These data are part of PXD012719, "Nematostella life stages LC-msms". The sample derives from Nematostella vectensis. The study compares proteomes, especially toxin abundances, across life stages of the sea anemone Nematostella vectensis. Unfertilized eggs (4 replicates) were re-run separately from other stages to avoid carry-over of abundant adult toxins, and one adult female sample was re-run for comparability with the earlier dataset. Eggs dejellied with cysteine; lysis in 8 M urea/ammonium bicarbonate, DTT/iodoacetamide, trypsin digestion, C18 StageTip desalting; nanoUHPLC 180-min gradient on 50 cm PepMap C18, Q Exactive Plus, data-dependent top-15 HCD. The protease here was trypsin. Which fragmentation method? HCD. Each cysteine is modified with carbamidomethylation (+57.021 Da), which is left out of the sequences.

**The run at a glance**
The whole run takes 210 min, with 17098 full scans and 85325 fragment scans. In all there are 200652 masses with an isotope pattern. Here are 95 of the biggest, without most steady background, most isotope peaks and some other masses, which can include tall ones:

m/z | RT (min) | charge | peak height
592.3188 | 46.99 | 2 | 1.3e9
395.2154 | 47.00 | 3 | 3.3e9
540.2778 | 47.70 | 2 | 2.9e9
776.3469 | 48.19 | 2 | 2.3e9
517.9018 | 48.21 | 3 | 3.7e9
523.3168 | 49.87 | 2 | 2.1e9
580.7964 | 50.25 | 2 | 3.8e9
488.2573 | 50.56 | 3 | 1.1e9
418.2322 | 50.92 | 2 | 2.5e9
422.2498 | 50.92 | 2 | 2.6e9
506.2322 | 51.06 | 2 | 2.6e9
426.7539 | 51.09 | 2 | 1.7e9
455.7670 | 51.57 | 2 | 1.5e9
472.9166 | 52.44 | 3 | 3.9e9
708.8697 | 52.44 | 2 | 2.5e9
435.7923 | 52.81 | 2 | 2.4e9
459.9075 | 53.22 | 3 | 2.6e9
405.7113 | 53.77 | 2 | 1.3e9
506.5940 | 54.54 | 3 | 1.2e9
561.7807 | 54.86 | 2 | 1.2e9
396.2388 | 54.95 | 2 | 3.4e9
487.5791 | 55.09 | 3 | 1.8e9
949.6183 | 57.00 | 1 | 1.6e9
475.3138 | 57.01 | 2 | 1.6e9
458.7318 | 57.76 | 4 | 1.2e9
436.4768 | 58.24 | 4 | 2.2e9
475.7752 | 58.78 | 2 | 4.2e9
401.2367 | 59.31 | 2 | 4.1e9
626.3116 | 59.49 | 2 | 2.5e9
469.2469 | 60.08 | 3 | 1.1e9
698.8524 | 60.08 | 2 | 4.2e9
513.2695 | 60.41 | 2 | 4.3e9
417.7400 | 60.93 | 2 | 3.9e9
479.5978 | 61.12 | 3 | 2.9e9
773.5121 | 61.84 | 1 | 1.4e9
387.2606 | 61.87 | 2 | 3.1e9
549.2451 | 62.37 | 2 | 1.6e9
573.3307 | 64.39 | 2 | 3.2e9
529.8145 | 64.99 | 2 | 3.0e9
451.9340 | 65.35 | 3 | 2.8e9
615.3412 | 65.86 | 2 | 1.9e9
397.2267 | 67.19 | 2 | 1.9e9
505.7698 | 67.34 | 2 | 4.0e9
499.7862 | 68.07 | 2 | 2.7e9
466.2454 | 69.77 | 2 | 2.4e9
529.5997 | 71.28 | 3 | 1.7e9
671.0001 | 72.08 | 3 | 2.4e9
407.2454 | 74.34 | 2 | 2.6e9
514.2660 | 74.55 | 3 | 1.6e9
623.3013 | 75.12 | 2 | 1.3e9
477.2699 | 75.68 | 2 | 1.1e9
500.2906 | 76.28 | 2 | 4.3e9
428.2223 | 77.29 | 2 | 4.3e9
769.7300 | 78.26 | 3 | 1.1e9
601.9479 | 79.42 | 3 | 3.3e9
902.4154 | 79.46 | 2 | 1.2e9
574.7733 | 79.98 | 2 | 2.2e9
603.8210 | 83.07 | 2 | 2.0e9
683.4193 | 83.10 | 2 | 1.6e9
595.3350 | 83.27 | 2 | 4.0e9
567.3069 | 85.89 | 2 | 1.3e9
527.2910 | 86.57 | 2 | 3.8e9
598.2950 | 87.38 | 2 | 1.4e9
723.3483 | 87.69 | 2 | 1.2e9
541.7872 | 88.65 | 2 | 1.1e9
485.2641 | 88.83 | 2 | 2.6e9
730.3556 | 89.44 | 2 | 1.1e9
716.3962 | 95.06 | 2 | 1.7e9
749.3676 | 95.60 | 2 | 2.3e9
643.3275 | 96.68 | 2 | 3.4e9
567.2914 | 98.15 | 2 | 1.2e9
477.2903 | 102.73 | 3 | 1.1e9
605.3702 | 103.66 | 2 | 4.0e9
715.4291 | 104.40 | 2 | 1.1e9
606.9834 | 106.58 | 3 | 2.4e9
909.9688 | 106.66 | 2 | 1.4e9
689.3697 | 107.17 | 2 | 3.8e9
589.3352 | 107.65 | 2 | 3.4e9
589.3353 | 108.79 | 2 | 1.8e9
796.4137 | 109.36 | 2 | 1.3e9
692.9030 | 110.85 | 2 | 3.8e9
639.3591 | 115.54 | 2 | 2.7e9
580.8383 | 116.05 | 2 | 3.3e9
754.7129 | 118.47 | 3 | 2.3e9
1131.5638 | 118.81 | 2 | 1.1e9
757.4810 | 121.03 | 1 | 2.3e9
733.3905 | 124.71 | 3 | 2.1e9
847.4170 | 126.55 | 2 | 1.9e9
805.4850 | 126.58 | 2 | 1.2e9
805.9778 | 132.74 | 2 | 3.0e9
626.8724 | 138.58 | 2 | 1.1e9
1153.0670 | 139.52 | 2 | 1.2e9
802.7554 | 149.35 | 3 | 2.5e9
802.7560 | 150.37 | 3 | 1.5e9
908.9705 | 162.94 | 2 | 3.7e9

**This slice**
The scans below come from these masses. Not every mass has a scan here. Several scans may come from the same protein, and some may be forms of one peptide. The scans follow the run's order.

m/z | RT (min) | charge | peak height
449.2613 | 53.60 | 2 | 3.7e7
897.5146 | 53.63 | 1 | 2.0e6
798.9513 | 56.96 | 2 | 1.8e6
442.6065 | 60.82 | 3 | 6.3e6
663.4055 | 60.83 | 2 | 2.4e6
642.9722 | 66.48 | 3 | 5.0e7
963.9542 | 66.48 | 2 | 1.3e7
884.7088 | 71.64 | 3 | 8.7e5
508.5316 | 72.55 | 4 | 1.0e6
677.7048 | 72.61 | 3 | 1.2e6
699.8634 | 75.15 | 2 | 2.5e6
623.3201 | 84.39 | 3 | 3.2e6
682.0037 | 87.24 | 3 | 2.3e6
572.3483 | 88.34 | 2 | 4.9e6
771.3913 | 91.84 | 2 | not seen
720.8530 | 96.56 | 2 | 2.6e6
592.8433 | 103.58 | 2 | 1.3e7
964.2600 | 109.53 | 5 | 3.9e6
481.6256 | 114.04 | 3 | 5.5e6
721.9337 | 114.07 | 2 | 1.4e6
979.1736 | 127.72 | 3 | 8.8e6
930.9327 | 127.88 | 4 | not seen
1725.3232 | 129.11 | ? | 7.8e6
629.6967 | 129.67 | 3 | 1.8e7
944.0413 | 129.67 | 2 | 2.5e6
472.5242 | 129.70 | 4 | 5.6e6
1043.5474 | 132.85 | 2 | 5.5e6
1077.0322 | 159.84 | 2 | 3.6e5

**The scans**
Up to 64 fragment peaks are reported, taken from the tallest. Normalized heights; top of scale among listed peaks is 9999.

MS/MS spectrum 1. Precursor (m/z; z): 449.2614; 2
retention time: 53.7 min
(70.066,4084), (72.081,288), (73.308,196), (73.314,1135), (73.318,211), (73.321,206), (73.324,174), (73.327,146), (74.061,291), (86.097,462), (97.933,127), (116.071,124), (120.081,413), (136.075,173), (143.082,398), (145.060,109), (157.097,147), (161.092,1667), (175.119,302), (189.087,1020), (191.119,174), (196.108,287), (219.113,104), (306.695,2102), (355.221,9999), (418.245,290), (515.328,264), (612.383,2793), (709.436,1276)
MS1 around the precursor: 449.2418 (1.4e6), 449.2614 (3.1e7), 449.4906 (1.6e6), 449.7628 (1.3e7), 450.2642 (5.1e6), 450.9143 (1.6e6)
Labelled peaks:
175.119	y1
515.328	y4
612.383	y5
306.695	y5++
709.436	y6
355.221	y6++
189.087	b2
74.061	a1
161.092	a2
70.066	immonium P
86.097	immonium L/I
Rank 1: TSPPLNIR 0.99

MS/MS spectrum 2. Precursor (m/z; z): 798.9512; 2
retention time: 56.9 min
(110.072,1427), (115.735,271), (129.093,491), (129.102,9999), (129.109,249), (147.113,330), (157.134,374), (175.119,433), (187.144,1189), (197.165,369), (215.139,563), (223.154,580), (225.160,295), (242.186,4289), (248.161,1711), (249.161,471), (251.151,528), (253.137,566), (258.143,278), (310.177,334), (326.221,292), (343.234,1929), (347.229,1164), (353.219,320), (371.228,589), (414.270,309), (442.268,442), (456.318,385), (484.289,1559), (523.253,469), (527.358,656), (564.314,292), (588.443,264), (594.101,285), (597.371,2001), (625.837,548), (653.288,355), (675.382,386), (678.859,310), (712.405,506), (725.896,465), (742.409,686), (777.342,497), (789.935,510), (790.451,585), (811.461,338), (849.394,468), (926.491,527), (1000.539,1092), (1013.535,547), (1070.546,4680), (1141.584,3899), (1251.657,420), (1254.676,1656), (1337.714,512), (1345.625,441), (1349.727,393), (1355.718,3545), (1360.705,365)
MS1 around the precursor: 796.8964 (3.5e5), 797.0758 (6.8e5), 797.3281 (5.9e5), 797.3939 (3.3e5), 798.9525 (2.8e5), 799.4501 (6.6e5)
Labelled peaks:
147.113	y1
248.161	y2
347.229	y3
484.289	y4
597.371	y5
712.405	y6
811.461	y7
926.491	y8
1013.535	y9
1070.546	y10
1141.584	y11
1254.676	y12
1355.718	y13
742.409	y14++
242.186	b2
343.234	b3
456.318	b4
527.358	b5
1000.539	b10
625.837	b12++
1349.727	b13
675.382	b13++
725.896	b14++
129.102	y1-H2O
1337.714	y13-H2O
225.160	b2-NH3
789.935	prec-H2O++
790.451	prec-NH3++
187.144	int. TL-CO
215.139	int. TL
223.154	int. IH-CO
251.151	int. IH
414.270	int. KTLA
110.072	immonium H
Rank 1: LKTLAGSDVDIHVTK 0.99

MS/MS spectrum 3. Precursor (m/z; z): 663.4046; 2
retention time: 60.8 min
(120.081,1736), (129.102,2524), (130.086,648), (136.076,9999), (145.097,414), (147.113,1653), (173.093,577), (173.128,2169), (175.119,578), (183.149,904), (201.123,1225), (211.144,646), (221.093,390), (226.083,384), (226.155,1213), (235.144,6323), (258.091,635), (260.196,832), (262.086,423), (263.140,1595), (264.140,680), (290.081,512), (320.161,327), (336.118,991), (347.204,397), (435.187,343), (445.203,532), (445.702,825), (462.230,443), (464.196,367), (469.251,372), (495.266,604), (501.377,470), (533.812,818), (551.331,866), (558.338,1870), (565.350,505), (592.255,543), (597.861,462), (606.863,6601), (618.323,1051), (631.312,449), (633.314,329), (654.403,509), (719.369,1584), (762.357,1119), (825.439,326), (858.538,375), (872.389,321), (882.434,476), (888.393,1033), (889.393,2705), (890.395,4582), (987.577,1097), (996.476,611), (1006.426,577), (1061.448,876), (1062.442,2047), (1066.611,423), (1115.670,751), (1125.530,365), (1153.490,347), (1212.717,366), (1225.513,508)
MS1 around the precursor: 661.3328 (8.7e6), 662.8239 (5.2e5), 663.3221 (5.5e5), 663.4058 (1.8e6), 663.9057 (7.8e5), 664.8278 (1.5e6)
Labelled peaks:
147.113	y1
260.196	y2
501.377	y4
858.538	y7
987.577	y8
1115.670	y9
558.338	y9++
1212.717	y10
606.863	y10++
211.144	b2
825.439	b7
1066.611	b9
533.812	b9++
129.102	y1-H2O
130.086	y1-NH3
597.861	y10-H2O++
183.149	a2
654.403	prec-H2O++
Rank 1: IPKEELDKILK 0.99

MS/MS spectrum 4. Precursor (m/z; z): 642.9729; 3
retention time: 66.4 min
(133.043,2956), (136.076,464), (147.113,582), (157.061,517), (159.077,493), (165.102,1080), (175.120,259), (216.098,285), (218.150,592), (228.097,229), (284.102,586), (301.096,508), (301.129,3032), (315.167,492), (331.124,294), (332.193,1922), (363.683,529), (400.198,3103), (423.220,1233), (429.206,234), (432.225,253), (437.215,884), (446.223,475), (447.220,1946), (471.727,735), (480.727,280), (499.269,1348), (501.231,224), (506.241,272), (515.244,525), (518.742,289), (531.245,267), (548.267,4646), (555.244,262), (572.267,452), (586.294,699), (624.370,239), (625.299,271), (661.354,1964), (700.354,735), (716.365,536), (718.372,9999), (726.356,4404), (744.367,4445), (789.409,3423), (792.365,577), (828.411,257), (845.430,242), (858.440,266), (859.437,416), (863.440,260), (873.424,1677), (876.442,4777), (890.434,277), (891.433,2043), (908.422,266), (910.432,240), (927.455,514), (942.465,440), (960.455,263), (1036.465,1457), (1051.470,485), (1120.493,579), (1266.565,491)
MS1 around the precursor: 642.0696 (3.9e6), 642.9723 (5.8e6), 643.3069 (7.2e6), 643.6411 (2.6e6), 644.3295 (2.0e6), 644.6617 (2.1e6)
Labelled peaks:
147.113	y1
218.150	y2
332.193	y3
447.220	y4
548.267	y5
661.354	y6
718.372	y7
789.409	y8
876.442	y9
1036.465	y10
518.742	y10++
301.129	b2
400.198	b3
499.269	b4
586.294	b5
744.367	b7
891.433	b8
446.223	b8++
1051.470	b9
1266.565	b12
315.167	y3-NH3
429.206	y4-H2O
531.245	y5-NH3
726.356	b7-H2O
363.683	b7-H2O++
873.424	b8-H2O
437.215	b8-H2O++
1120.493	b10-H2O
863.440	a8
159.077	int. GT
216.098	int. SAG
331.124	int. TDN
133.043	immonium C(cam)
136.076	immonium Y
Rank 1: YHVVSGTFCSAGLTDNAK 0.99

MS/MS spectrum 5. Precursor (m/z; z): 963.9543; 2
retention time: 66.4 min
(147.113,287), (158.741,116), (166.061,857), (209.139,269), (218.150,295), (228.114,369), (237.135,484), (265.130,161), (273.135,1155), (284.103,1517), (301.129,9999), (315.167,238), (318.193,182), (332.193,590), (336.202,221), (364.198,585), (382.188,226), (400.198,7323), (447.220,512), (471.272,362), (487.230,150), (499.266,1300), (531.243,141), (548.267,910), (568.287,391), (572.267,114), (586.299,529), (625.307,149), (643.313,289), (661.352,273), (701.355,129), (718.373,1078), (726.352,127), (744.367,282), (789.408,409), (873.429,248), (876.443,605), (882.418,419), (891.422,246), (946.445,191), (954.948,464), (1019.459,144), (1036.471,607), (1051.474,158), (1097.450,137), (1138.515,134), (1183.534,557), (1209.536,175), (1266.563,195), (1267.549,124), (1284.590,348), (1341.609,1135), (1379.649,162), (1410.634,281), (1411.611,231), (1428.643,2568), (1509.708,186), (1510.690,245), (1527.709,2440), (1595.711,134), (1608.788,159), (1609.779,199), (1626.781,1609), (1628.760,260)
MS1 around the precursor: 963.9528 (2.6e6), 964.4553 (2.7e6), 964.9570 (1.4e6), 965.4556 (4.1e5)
The same neutral mass as scan 4, at another charge and at about the same time. Recurring here: scan 4's y3, y4, y5, y6, y7, y8, y9 and y10.
Labelled peaks:
147.113	y1
218.150	y2
332.193	y3
447.220	y4
548.267	y5
661.352	y6
718.373	y7
789.408	y8
876.443	y9
1036.471	y10
1183.534	y11
1284.590	y12
1341.609	y13
1428.643	y14
1527.709	y15
1626.781	y16
882.418	y17++
301.129	b2
400.198	b3
499.266	b4
586.299	b5
643.313	b6
744.367	b7
1051.474	b9
1209.536	b11
1266.563	b12
1379.649	b13
1595.711	b15
315.167	y3-NH3
531.243	y5-NH3
1410.634	y14-H2O
1411.611	y14-NH3
1509.708	y15-H2O
1510.690	y15-NH3
382.188	b3-H2O
568.287	b5-H2O
625.307	b6-H2O
726.352	b7-H2O
873.429	b8-H2O
273.135	a2
471.272	a4
954.948	prec-H2O++
209.139	int. HV-CO
237.135	int. HV
336.202	int. HVV
Rank 1: YHVVSGTFCSAGLTDNAK 0.99

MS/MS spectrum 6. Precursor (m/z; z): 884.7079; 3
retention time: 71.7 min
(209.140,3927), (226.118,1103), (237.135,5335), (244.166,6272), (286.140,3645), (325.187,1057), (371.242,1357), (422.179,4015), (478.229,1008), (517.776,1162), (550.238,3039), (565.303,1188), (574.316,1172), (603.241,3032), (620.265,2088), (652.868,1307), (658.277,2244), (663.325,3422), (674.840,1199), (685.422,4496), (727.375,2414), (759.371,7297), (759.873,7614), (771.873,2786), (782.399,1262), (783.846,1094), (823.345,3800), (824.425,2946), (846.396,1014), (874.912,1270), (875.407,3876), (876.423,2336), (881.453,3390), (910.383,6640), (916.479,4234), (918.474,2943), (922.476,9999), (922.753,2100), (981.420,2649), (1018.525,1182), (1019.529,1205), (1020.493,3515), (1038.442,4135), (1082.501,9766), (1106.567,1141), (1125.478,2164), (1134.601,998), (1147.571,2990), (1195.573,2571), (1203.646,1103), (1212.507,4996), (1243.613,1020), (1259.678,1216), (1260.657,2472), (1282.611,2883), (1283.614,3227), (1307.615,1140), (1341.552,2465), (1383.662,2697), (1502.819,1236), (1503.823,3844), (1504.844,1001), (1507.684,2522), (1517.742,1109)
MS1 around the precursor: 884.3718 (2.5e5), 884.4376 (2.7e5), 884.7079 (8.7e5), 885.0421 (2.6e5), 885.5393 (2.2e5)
Labelled peaks:
422.179	y3
550.238	y4
663.325	y5
823.345	y6
910.383	y7
981.420	y8
1038.442	y9
1125.478	y10
1212.507	y11
1341.552	y12
620.265	b6
603.241	b6-NH3
Rank 1: VGADYNPSASANYESSGASCLQSCR at M+1 0.95

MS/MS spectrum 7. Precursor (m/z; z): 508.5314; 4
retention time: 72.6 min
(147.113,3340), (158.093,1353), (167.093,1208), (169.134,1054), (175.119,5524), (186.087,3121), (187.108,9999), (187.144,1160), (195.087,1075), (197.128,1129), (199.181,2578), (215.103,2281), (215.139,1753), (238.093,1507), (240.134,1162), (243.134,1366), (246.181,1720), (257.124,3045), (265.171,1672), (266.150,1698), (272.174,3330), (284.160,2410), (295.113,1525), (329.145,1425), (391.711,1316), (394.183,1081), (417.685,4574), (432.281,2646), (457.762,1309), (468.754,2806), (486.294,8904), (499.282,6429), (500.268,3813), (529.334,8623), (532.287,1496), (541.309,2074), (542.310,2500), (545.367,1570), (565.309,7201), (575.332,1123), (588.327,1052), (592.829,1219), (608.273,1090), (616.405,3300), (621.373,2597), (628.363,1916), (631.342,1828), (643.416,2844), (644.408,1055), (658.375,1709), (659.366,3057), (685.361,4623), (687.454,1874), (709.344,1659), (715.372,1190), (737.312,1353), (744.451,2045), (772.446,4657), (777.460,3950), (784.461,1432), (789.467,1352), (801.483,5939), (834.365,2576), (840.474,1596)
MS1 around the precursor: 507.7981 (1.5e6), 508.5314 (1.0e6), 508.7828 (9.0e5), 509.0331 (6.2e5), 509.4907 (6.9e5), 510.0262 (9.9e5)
Labelled peaks:
147.113	y1
246.181	y2
432.281	y4
529.334	y5
265.171	y5++
658.375	y6
588.327	b6
659.366	b7
772.446	b8
565.309	b11++
499.282	b10-NH3++
744.451	a8
266.150	int. PSV-H2O
284.160	int. PSV
Rank 1: GRVFAGAIKNDMLEPSVVK 0.99

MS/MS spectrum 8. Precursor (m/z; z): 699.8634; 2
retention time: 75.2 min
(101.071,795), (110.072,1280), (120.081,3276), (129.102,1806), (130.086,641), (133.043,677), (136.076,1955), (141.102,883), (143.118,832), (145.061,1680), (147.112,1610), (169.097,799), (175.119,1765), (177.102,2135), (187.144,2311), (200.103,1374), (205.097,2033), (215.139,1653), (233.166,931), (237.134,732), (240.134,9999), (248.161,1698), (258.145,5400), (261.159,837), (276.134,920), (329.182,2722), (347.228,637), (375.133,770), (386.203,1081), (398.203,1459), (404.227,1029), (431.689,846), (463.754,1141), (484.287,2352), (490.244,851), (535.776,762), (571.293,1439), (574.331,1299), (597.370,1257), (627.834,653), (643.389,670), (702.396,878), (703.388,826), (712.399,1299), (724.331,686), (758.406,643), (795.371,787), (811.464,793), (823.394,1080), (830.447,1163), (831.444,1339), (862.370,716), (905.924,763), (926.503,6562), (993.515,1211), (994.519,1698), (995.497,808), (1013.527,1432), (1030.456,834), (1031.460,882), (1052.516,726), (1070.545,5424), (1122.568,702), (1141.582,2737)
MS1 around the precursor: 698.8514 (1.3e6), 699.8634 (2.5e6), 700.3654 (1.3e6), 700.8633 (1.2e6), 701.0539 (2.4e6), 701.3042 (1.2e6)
Against scan 2, this peptide measures about 198.18 Da lighter. Shared peaks include that scan's y4, y5, y6, y7, y8, y9, y10 and y11. Shifted by that mass: scan 2's b3 to 145.061 (b1 here), b4 to 258.145 (b2 here), b5 to 329.182 (b3 here).
Labelled peaks:
147.112	y1
248.161	y2
347.228	y3
484.287	y4
597.370	y5
712.399	y6
811.464	y7
926.503	y8
463.754	y8++
1013.527	y9
1070.545	y10
535.776	y10++
1141.582	y11
571.293	y11++
627.834	y12++
145.061	b1
258.145	b2
329.182	b3
386.203	b4
129.102	y1-H2O
130.086	y1-NH3
240.134	b2-H2O
237.134	int. HV
110.072	immonium H
Rank 1: [Carbamyl]-TLAGSDVDIHVTK 0.90

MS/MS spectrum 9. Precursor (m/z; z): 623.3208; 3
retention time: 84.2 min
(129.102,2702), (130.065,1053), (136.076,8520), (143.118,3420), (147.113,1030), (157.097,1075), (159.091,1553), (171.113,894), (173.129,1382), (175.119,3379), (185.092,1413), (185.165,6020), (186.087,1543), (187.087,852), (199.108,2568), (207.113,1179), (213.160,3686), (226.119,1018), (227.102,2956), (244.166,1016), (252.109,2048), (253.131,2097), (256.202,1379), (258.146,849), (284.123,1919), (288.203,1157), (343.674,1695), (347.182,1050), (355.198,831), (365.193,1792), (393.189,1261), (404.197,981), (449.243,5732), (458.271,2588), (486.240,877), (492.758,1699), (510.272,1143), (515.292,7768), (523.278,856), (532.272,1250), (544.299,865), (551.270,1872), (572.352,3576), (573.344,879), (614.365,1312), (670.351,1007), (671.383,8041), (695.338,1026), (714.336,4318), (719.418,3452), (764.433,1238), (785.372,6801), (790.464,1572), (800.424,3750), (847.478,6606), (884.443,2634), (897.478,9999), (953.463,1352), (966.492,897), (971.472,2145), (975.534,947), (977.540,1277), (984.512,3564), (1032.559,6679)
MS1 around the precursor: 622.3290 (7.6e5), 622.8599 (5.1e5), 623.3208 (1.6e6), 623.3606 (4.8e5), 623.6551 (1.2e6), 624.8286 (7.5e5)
Labelled peaks:
175.119	y1
458.271	y4
515.292	y5
614.365	y6
671.383	y7
800.424	y8
897.478	y9
449.243	y9++
984.512	y10
492.758	y10++
252.109	b2
365.193	b3
551.270	b4
714.336	b5
785.372	b6
393.189	b6++
884.443	b7
971.472	b8
486.240	b8++
966.492	y10-H2O
347.182	b3-H2O
953.463	b8-H2O
523.278	a4
129.102	int. GV-CO
143.118	int. AV-CO
157.097	int. GV
171.113	int. AV
185.092	int. SP
199.108	int. PE-CO
227.102	int. PE
258.146	int. AVS
284.123	int. PEG
355.198	int. AVSP
136.076	immonium Y
159.091	immonium W
Rank 1: HNLWYAVSPEGVGPSVR 0.99

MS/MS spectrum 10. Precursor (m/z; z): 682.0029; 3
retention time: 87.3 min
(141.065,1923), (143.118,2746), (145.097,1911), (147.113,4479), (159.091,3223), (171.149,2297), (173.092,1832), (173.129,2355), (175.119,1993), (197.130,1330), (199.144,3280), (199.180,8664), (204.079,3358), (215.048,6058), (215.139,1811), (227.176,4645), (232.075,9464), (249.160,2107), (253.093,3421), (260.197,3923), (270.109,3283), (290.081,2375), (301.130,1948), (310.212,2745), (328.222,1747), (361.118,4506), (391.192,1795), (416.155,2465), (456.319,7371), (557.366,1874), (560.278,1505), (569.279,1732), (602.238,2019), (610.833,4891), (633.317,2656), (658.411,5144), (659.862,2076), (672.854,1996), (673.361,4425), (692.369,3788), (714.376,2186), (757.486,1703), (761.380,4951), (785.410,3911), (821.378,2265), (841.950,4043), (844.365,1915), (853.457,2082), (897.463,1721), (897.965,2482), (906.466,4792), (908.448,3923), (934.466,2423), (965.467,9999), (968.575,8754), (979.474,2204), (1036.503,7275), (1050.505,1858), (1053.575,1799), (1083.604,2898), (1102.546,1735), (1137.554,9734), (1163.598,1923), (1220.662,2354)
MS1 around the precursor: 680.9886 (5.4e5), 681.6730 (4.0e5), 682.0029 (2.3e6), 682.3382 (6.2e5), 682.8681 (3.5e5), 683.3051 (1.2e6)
Labelled peaks:
147.113	y1
260.197	y2
456.319	y4
557.366	y5
658.411	y6
757.486	y7
968.575	y9
1083.604	y10
1220.662	y11
610.833	y11++
692.369	y12++
785.410	y13++
841.950	y14++
906.466	y15++
232.075	b2
361.118	b3
897.463	y15-H2O++
897.965	y15-NH3++
204.079	a2
310.212	int. PVL
416.155	int. YHD
602.238	int. WYHD
159.091	immonium W
Rank 1: ACELWYHDPNVTTPVLK at M+1 0.99

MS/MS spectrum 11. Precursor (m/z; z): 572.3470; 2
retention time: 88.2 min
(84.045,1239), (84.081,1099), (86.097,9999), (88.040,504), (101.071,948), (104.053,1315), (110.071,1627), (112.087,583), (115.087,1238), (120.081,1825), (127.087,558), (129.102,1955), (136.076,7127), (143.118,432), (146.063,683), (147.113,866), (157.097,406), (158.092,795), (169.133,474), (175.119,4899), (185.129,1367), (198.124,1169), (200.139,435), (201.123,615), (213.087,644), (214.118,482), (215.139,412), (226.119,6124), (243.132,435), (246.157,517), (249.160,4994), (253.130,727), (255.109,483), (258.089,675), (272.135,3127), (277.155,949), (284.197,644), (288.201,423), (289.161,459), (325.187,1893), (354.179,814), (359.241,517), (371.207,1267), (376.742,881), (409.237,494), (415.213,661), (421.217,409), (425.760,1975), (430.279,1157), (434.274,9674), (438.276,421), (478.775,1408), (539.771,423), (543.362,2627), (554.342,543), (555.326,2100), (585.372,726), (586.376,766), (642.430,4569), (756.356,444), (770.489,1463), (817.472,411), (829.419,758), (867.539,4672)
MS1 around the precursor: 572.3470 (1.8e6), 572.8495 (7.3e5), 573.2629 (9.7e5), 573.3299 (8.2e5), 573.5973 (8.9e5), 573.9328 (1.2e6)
Labelled peaks:
175.119	y1
246.157	y2
359.241	y3
430.279	y4
543.362	y5
642.430	y6
770.489	y7
867.539	y8
434.274	y8++
277.155	b2
158.092	y1-NH3
425.760	y8-NH3++
249.160	a2
185.129	int. LA
198.124	int. PQ-CO
226.119	int. PQ
284.197	int. VLA
325.187	int. PQV
84.045	immonium Q-NH3
86.097	immonium L/I
101.071	immonium Q
112.087	immonium R-NH3
136.076	immonium Y
Rank 1: LYPQVLAIAR 0.99

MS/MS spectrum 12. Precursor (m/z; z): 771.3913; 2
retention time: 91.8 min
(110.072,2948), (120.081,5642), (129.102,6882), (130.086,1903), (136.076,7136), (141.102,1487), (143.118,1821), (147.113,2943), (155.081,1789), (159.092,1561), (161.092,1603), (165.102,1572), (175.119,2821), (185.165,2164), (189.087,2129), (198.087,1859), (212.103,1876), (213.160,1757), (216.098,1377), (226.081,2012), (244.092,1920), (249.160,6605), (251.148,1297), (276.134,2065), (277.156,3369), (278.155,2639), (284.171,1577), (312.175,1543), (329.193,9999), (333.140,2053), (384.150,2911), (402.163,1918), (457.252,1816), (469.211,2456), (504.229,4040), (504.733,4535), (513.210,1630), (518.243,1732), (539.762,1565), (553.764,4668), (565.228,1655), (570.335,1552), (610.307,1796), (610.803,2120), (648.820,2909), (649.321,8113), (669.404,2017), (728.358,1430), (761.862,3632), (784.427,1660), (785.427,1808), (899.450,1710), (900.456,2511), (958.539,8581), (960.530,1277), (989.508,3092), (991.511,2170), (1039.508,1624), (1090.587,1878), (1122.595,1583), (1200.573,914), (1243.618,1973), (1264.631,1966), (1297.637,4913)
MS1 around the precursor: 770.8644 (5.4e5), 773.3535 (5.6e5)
Labelled peaks:
175.119	y1
312.175	y2
1039.508	y8
1243.618	y10
728.358	b7-NH3
143.118	a2
110.072	immonium H
120.081	immonium F
Rank 1: GLQGFLENEIEHR 0.60

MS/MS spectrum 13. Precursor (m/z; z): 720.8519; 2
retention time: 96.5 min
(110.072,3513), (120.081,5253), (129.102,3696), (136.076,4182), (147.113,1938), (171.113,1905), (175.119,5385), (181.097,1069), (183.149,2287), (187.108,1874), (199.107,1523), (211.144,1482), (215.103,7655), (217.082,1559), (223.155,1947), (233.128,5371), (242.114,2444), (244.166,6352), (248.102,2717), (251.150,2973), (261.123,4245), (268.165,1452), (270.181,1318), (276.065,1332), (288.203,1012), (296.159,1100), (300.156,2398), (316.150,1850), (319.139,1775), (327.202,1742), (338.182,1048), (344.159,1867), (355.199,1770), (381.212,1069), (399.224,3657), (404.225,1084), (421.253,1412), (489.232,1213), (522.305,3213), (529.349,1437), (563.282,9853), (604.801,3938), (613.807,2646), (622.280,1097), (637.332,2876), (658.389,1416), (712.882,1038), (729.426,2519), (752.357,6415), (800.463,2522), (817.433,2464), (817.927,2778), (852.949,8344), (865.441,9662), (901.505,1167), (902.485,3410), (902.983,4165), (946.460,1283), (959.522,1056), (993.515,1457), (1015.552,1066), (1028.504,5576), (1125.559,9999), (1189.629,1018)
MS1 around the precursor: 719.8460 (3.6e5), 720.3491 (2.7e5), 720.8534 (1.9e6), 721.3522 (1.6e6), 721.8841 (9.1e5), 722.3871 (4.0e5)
Labelled peaks:
175.119	y1
338.182	y2
522.305	y4
637.332	y5
752.357	y6
865.441	y7
1028.504	y8
1125.559	y9
563.282	y9++
613.807	y10++
215.103	b2
316.150	b3
604.801	y10-H2O++
187.108	a2
171.113	int. TP-CO
181.097	int. TP-H2O
199.107	int. TP
217.082	int. DT
233.128	int. PY-CO
261.123	int. PY
300.156	int. DLA
489.232	int. PYLD
136.076	immonium Y
Rank 1: VDTPYLDDLAYR 0.99

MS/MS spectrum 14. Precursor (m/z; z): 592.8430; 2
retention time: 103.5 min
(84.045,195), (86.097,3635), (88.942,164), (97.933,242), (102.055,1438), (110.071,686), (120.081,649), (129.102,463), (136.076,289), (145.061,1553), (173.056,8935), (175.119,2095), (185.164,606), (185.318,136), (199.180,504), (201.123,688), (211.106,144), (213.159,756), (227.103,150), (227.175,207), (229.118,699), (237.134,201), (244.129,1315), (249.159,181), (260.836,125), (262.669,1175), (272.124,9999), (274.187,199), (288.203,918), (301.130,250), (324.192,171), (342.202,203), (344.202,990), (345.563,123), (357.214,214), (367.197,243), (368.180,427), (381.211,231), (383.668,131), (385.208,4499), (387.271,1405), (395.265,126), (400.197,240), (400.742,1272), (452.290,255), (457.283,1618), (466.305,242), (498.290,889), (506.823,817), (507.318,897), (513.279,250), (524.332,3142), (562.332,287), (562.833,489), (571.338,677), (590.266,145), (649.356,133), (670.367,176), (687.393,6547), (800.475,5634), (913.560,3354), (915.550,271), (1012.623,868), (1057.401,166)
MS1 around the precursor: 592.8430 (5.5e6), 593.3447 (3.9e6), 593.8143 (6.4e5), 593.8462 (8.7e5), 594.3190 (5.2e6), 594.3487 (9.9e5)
Labelled peaks:
175.119	y1
288.203	y2
387.271	y3
524.332	y4
262.669	y4++
687.393	y5
344.202	y5++
800.475	y6
400.742	y6++
913.560	y7
457.283	y7++
1012.623	y8
506.823	y8++
173.056	b1
272.124	b2
385.208	b3
498.290	b4
670.367	y5-NH3
367.197	b3-H2O
145.061	a1
244.129	a2
357.214	a3
185.164	int. VL-CO
199.180	int. LL-CO
213.159	int. VL
227.175	int. LL
237.134	int. HV
301.130	int. YH
400.197	int. YHV
513.279	int. LYHV
84.045	immonium E-H2O
86.097	immonium L/I
102.055	immonium E
110.071	immonium H
136.076	immonium Y
Rank 1: [Carbamyl]-EVLLYHVIR 0.90

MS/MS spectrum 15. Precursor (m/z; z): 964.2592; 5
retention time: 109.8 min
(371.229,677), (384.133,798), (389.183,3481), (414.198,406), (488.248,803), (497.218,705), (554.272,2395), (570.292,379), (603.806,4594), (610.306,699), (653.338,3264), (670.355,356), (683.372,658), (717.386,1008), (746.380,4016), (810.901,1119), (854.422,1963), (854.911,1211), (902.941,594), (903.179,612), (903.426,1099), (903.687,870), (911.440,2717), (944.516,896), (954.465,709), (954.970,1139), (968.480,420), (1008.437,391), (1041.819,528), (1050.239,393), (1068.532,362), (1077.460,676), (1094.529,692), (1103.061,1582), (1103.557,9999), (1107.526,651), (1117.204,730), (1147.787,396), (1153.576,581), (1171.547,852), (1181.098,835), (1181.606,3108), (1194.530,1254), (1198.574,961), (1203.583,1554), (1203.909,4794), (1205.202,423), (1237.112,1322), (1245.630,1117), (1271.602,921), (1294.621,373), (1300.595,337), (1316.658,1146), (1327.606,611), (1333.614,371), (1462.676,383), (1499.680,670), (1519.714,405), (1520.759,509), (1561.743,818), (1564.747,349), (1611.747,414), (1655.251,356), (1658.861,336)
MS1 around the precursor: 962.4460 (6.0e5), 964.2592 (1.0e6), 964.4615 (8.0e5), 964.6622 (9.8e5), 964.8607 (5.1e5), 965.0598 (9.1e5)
Labelled peaks: none
Rank 1: none found

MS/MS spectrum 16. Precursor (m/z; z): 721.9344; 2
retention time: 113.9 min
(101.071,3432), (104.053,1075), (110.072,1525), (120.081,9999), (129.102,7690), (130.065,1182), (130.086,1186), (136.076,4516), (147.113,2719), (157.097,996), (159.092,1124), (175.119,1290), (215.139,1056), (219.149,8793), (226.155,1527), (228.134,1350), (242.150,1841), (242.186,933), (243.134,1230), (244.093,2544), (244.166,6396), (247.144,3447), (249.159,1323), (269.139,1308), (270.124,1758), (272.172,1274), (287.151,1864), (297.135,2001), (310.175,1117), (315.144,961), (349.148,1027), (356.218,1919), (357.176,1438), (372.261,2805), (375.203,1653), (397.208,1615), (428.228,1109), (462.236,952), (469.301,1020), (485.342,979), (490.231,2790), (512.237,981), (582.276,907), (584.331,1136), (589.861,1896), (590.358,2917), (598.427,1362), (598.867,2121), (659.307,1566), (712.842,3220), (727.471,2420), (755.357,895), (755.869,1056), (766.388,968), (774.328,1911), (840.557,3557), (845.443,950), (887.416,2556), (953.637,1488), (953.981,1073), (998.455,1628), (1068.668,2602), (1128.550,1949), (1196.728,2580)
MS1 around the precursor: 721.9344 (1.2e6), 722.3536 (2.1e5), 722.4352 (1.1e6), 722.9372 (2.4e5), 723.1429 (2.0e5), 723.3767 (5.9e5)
Labelled peaks:
147.113	y1
244.166	y2
372.261	y3
485.342	y4
598.427	y5
727.471	y6
840.557	y7
953.637	y8
1068.668	y9
1196.728	y10
598.867	y10++
247.144	b2
375.203	b3
490.231	b4
845.443	b7
129.102	y1-H2O
130.086	y1-NH3
226.155	y2-H2O
589.861	y10-H2O++
590.358	y10-NH3++
219.149	a2
462.236	a4
215.139	int. IE-CO
228.134	int. VQ
242.186	int. LK
243.134	int. IE
244.093	int. QD
356.218	int. IIE
357.176	int. QDI
469.301	int. IIEL
101.071	immonium Q
120.081	immonium F
Rank 1: FVQDIIELLKPK 0.99
Probable co-eluting peptide: QWLQLDFDSYK/2 at m/z 721.85, with y2 310.175, b2 315.144, y3 397.208, b3 428.228, y4 512.237, y5 659.307, y6 774.328, y7 887.416

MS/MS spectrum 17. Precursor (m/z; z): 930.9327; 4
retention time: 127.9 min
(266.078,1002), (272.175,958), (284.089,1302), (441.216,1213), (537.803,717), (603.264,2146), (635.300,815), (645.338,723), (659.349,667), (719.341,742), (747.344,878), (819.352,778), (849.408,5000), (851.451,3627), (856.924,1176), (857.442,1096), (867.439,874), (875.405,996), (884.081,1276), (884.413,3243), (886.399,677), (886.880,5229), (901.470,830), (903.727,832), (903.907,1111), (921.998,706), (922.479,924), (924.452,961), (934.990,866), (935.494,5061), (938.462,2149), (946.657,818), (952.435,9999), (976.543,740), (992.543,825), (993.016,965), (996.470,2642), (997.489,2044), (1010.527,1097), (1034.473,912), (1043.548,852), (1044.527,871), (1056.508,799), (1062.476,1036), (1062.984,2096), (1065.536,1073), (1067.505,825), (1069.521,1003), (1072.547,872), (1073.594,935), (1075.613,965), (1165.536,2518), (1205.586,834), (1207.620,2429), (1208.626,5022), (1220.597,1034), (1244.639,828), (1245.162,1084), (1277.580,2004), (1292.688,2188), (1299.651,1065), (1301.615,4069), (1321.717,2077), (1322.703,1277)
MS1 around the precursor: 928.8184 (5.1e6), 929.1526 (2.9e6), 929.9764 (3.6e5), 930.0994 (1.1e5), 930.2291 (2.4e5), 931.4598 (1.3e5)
Labelled peaks:
849.408	y8
996.470	y9
1067.505	y10
1301.615	y12
875.405	y16++
903.907	y17++
952.435	y18++
635.300	y18+++
1062.476	y20++
884.081	y25+++
645.338	b5
1069.521	b9
884.413	y25+++ iso1
1062.984	y20++ iso1
Rank 1: LQQQFGFYGPPQGFGYPGPYGMPHAFPNGFMAGR at M+2 0.45; alternatively LQQQFGFYGPPQ[Deamidated]GFGYPGPYGMPHAFPNGFMAGR at M+1 0.45

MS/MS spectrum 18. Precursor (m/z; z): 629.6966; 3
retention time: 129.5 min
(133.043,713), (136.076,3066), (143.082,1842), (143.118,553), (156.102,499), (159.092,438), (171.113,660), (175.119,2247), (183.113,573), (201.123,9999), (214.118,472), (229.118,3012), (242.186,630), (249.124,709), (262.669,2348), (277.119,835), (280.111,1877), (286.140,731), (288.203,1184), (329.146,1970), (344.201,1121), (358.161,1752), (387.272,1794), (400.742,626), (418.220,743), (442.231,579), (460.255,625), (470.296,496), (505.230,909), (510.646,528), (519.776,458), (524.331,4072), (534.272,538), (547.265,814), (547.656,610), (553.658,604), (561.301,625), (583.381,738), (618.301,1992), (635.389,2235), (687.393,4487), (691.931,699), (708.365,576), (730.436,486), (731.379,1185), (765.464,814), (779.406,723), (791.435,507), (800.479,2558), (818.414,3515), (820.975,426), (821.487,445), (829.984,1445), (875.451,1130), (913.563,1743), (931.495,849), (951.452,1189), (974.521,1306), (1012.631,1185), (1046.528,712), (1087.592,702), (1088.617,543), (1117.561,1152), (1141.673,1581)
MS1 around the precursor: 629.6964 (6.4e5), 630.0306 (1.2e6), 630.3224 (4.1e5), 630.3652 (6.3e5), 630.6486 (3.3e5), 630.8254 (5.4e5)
Against scan 14, the neutral mass is about 702.40 Da heavier. Recurring here: that scan's y4, y4++, y5, y5++, y6, y6++, y7 and y8. Shifted by that mass: scan 14's b1 to 875.451 (b7 here), b2 to 974.521 (b8 here).
Labelled peaks:
175.119	y1
288.203	y2
387.272	y3
524.331	y4
262.669	y4++
687.393	y5
344.201	y5++
800.479	y6
400.742	y6++
913.563	y7
1012.631	y8
1141.673	y9
635.389	y10++
691.931	y11++
765.464	y12++
510.646	y12+++
829.984	y13++
553.658	y13+++
229.118	b2
358.161	b3
505.230	b4
875.451	b7
974.521	b8
820.975	y13-H2O++
791.435	b13-H2O++
201.123	a2
242.186	int. LK
249.124	int. EF-CO
277.119	int. EF
470.296	int. LKEV
136.076	immonium Y
Rank 1: DIEFLKEVLLYHVIR 0.99

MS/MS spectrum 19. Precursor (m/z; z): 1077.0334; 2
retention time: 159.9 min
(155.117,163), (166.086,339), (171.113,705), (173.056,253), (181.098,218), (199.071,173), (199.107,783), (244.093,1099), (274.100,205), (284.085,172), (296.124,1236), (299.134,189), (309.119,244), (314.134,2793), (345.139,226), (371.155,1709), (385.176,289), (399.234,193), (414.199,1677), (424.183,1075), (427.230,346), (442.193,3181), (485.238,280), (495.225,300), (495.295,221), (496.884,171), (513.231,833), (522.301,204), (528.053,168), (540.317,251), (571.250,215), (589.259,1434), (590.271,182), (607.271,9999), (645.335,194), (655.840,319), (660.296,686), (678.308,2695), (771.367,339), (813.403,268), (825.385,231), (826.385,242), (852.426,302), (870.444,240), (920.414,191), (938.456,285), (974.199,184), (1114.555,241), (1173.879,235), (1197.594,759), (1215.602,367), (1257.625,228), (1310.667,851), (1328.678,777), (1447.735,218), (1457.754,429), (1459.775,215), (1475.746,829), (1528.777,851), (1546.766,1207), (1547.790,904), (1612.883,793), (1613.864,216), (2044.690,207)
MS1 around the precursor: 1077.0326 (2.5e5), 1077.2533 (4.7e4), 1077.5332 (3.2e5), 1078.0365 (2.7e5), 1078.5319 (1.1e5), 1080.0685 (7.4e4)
Labelled peaks:
166.086	y1
607.271	y6
678.308	y7
825.385	y8
938.456	y9
427.230	b6
540.317	b7
813.403	b10
870.444	b11
1114.555	b13
1215.602	b14
1328.678	b15
1475.746	b16
1546.766	b17
589.259	y6-H2O
660.296	y7-H2O
522.301	b7-H2O
852.426	b11-H2O
1197.594	b14-H2O
1310.667	b15-H2O
1457.754	b16-H2O
1528.777	b17-H2O
399.234	a6
171.113	int. GL
173.056	int. DG
181.098	int. PT-H2O
199.107	int. PT
244.093	int. GEG
296.124	int. PTD-H2O
314.134	int. PTD
345.139	int. TDGA
371.155	int. PTDG
442.193	int. PTDGA
826.385	y8 iso1
Rank 1: AGLGGALSGEGPFTIFAPTDGAF 0.90

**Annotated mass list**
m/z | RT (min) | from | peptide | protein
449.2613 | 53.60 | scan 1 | TSPPLNIR | FAS1 domain-containing protein (A7SGF7)
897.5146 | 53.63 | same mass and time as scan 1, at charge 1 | TSPPLNIR | FAS1 domain-containing protein (A7SGF7)
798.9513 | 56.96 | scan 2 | LKTLAGSDVDIHVTK | FAS1 domain-containing protein (A7SGF7)
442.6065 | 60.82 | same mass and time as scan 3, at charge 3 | IPKEELDKILK | FAS1 domain-containing protein (A7SGF7)
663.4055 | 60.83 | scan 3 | IPKEELDKILK | FAS1 domain-containing protein (A7SGF7)
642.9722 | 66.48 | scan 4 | YHVVSGTFCSAGLTDNAK | FAS1 domain-containing protein (A7SGF7)
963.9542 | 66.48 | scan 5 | YHVVSGTFCSAGLTDNAK | FAS1 domain-containing protein (A7SGF7)
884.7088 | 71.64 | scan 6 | VGADYNPSASANYESSGASCLQSCR at M+1 | DUF885 domain-containing protein (A7S620)
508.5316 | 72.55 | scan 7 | GRVFAGAIKNDMLEPSVVK | FAS1 domain-containing protein (A7SGF7)
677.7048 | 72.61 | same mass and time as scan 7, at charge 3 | GRVFAGAIKNDMLEPSVVK | FAS1 domain-containing protein (A7SGF7)
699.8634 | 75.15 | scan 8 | [Carbamyl]-TLAGSDVDIHVTK | FAS1 domain-containing protein (A7SGF7)
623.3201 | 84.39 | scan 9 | HNLWYAVSPEGVGPSVR | Rab9 effector protein with kelch motifs (A7RGV9)
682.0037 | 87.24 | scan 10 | ACELWYHDPNVTTPVLK at M+1 | Importin N-terminal domain-containing protein (A7RIM5)
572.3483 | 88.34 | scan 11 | LYPQVLAIAR | DUF885 domain-containing protein (A7S620)
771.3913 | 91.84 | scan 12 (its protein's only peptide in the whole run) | GLQGFLENEIEHR (uncertain) | Cytosolic 5'-nucleotidase 1A (A7RW80), if the peptide is right (rests on one peptide)
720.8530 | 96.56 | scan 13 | VDTPYLDDLAYR | DOMON domain-containing protein (A7S9I0)
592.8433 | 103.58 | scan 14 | [Carbamyl]-EVLLYHVIR | FAS1 domain-containing protein (A7SGF7)
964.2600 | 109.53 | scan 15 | not assigned | -
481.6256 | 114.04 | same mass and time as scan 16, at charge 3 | FVQDIIELLKPK | Proteasome activator complex subunit 3 (A7RQX5)
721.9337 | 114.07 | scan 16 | FVQDIIELLKPK | Proteasome activator complex subunit 3 (A7RQX5)
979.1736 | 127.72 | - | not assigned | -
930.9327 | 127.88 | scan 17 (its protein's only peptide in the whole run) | LQQQFGFYGPPQGFGYPGPYGMPHAFPNGFMAGR at M+2 (uncertain) | K Homology domain-containing protein (A7S1C6) (rests on one peptide)
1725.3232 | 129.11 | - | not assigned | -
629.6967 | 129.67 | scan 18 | DIEFLKEVLLYHVIR | FAS1 domain-containing protein (A7SGF7)
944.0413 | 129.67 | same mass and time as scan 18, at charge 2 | DIEFLKEVLLYHVIR | FAS1 domain-containing protein (A7SGF7)
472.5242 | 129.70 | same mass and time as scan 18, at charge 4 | DIEFLKEVLLYHVIR | FAS1 domain-containing protein (A7SGF7)
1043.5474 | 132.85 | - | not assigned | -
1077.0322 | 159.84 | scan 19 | AGLGGALSGEGPFTIFAPTDGAF | FAS1 domain-containing protein (A7SGF7)

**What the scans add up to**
- Scans 1, 2, 3, 4, 5, 7, 8, 14, 18 and 19: 9 peptides of FAS1 domain-containing protein (NEMVEDRAFT_v1g170371, A7SGF7). These scans cover residues 30-71, 134-156, 159-169 and 180-212 of its 249 residues.
- Scans 6 and 11: 2 peptides of DUF885 domain-containing protein (NEMVEDRAFT_v1g243116, A7S620). These scans cover residues 442-451 and 550-574 of its 822 residues.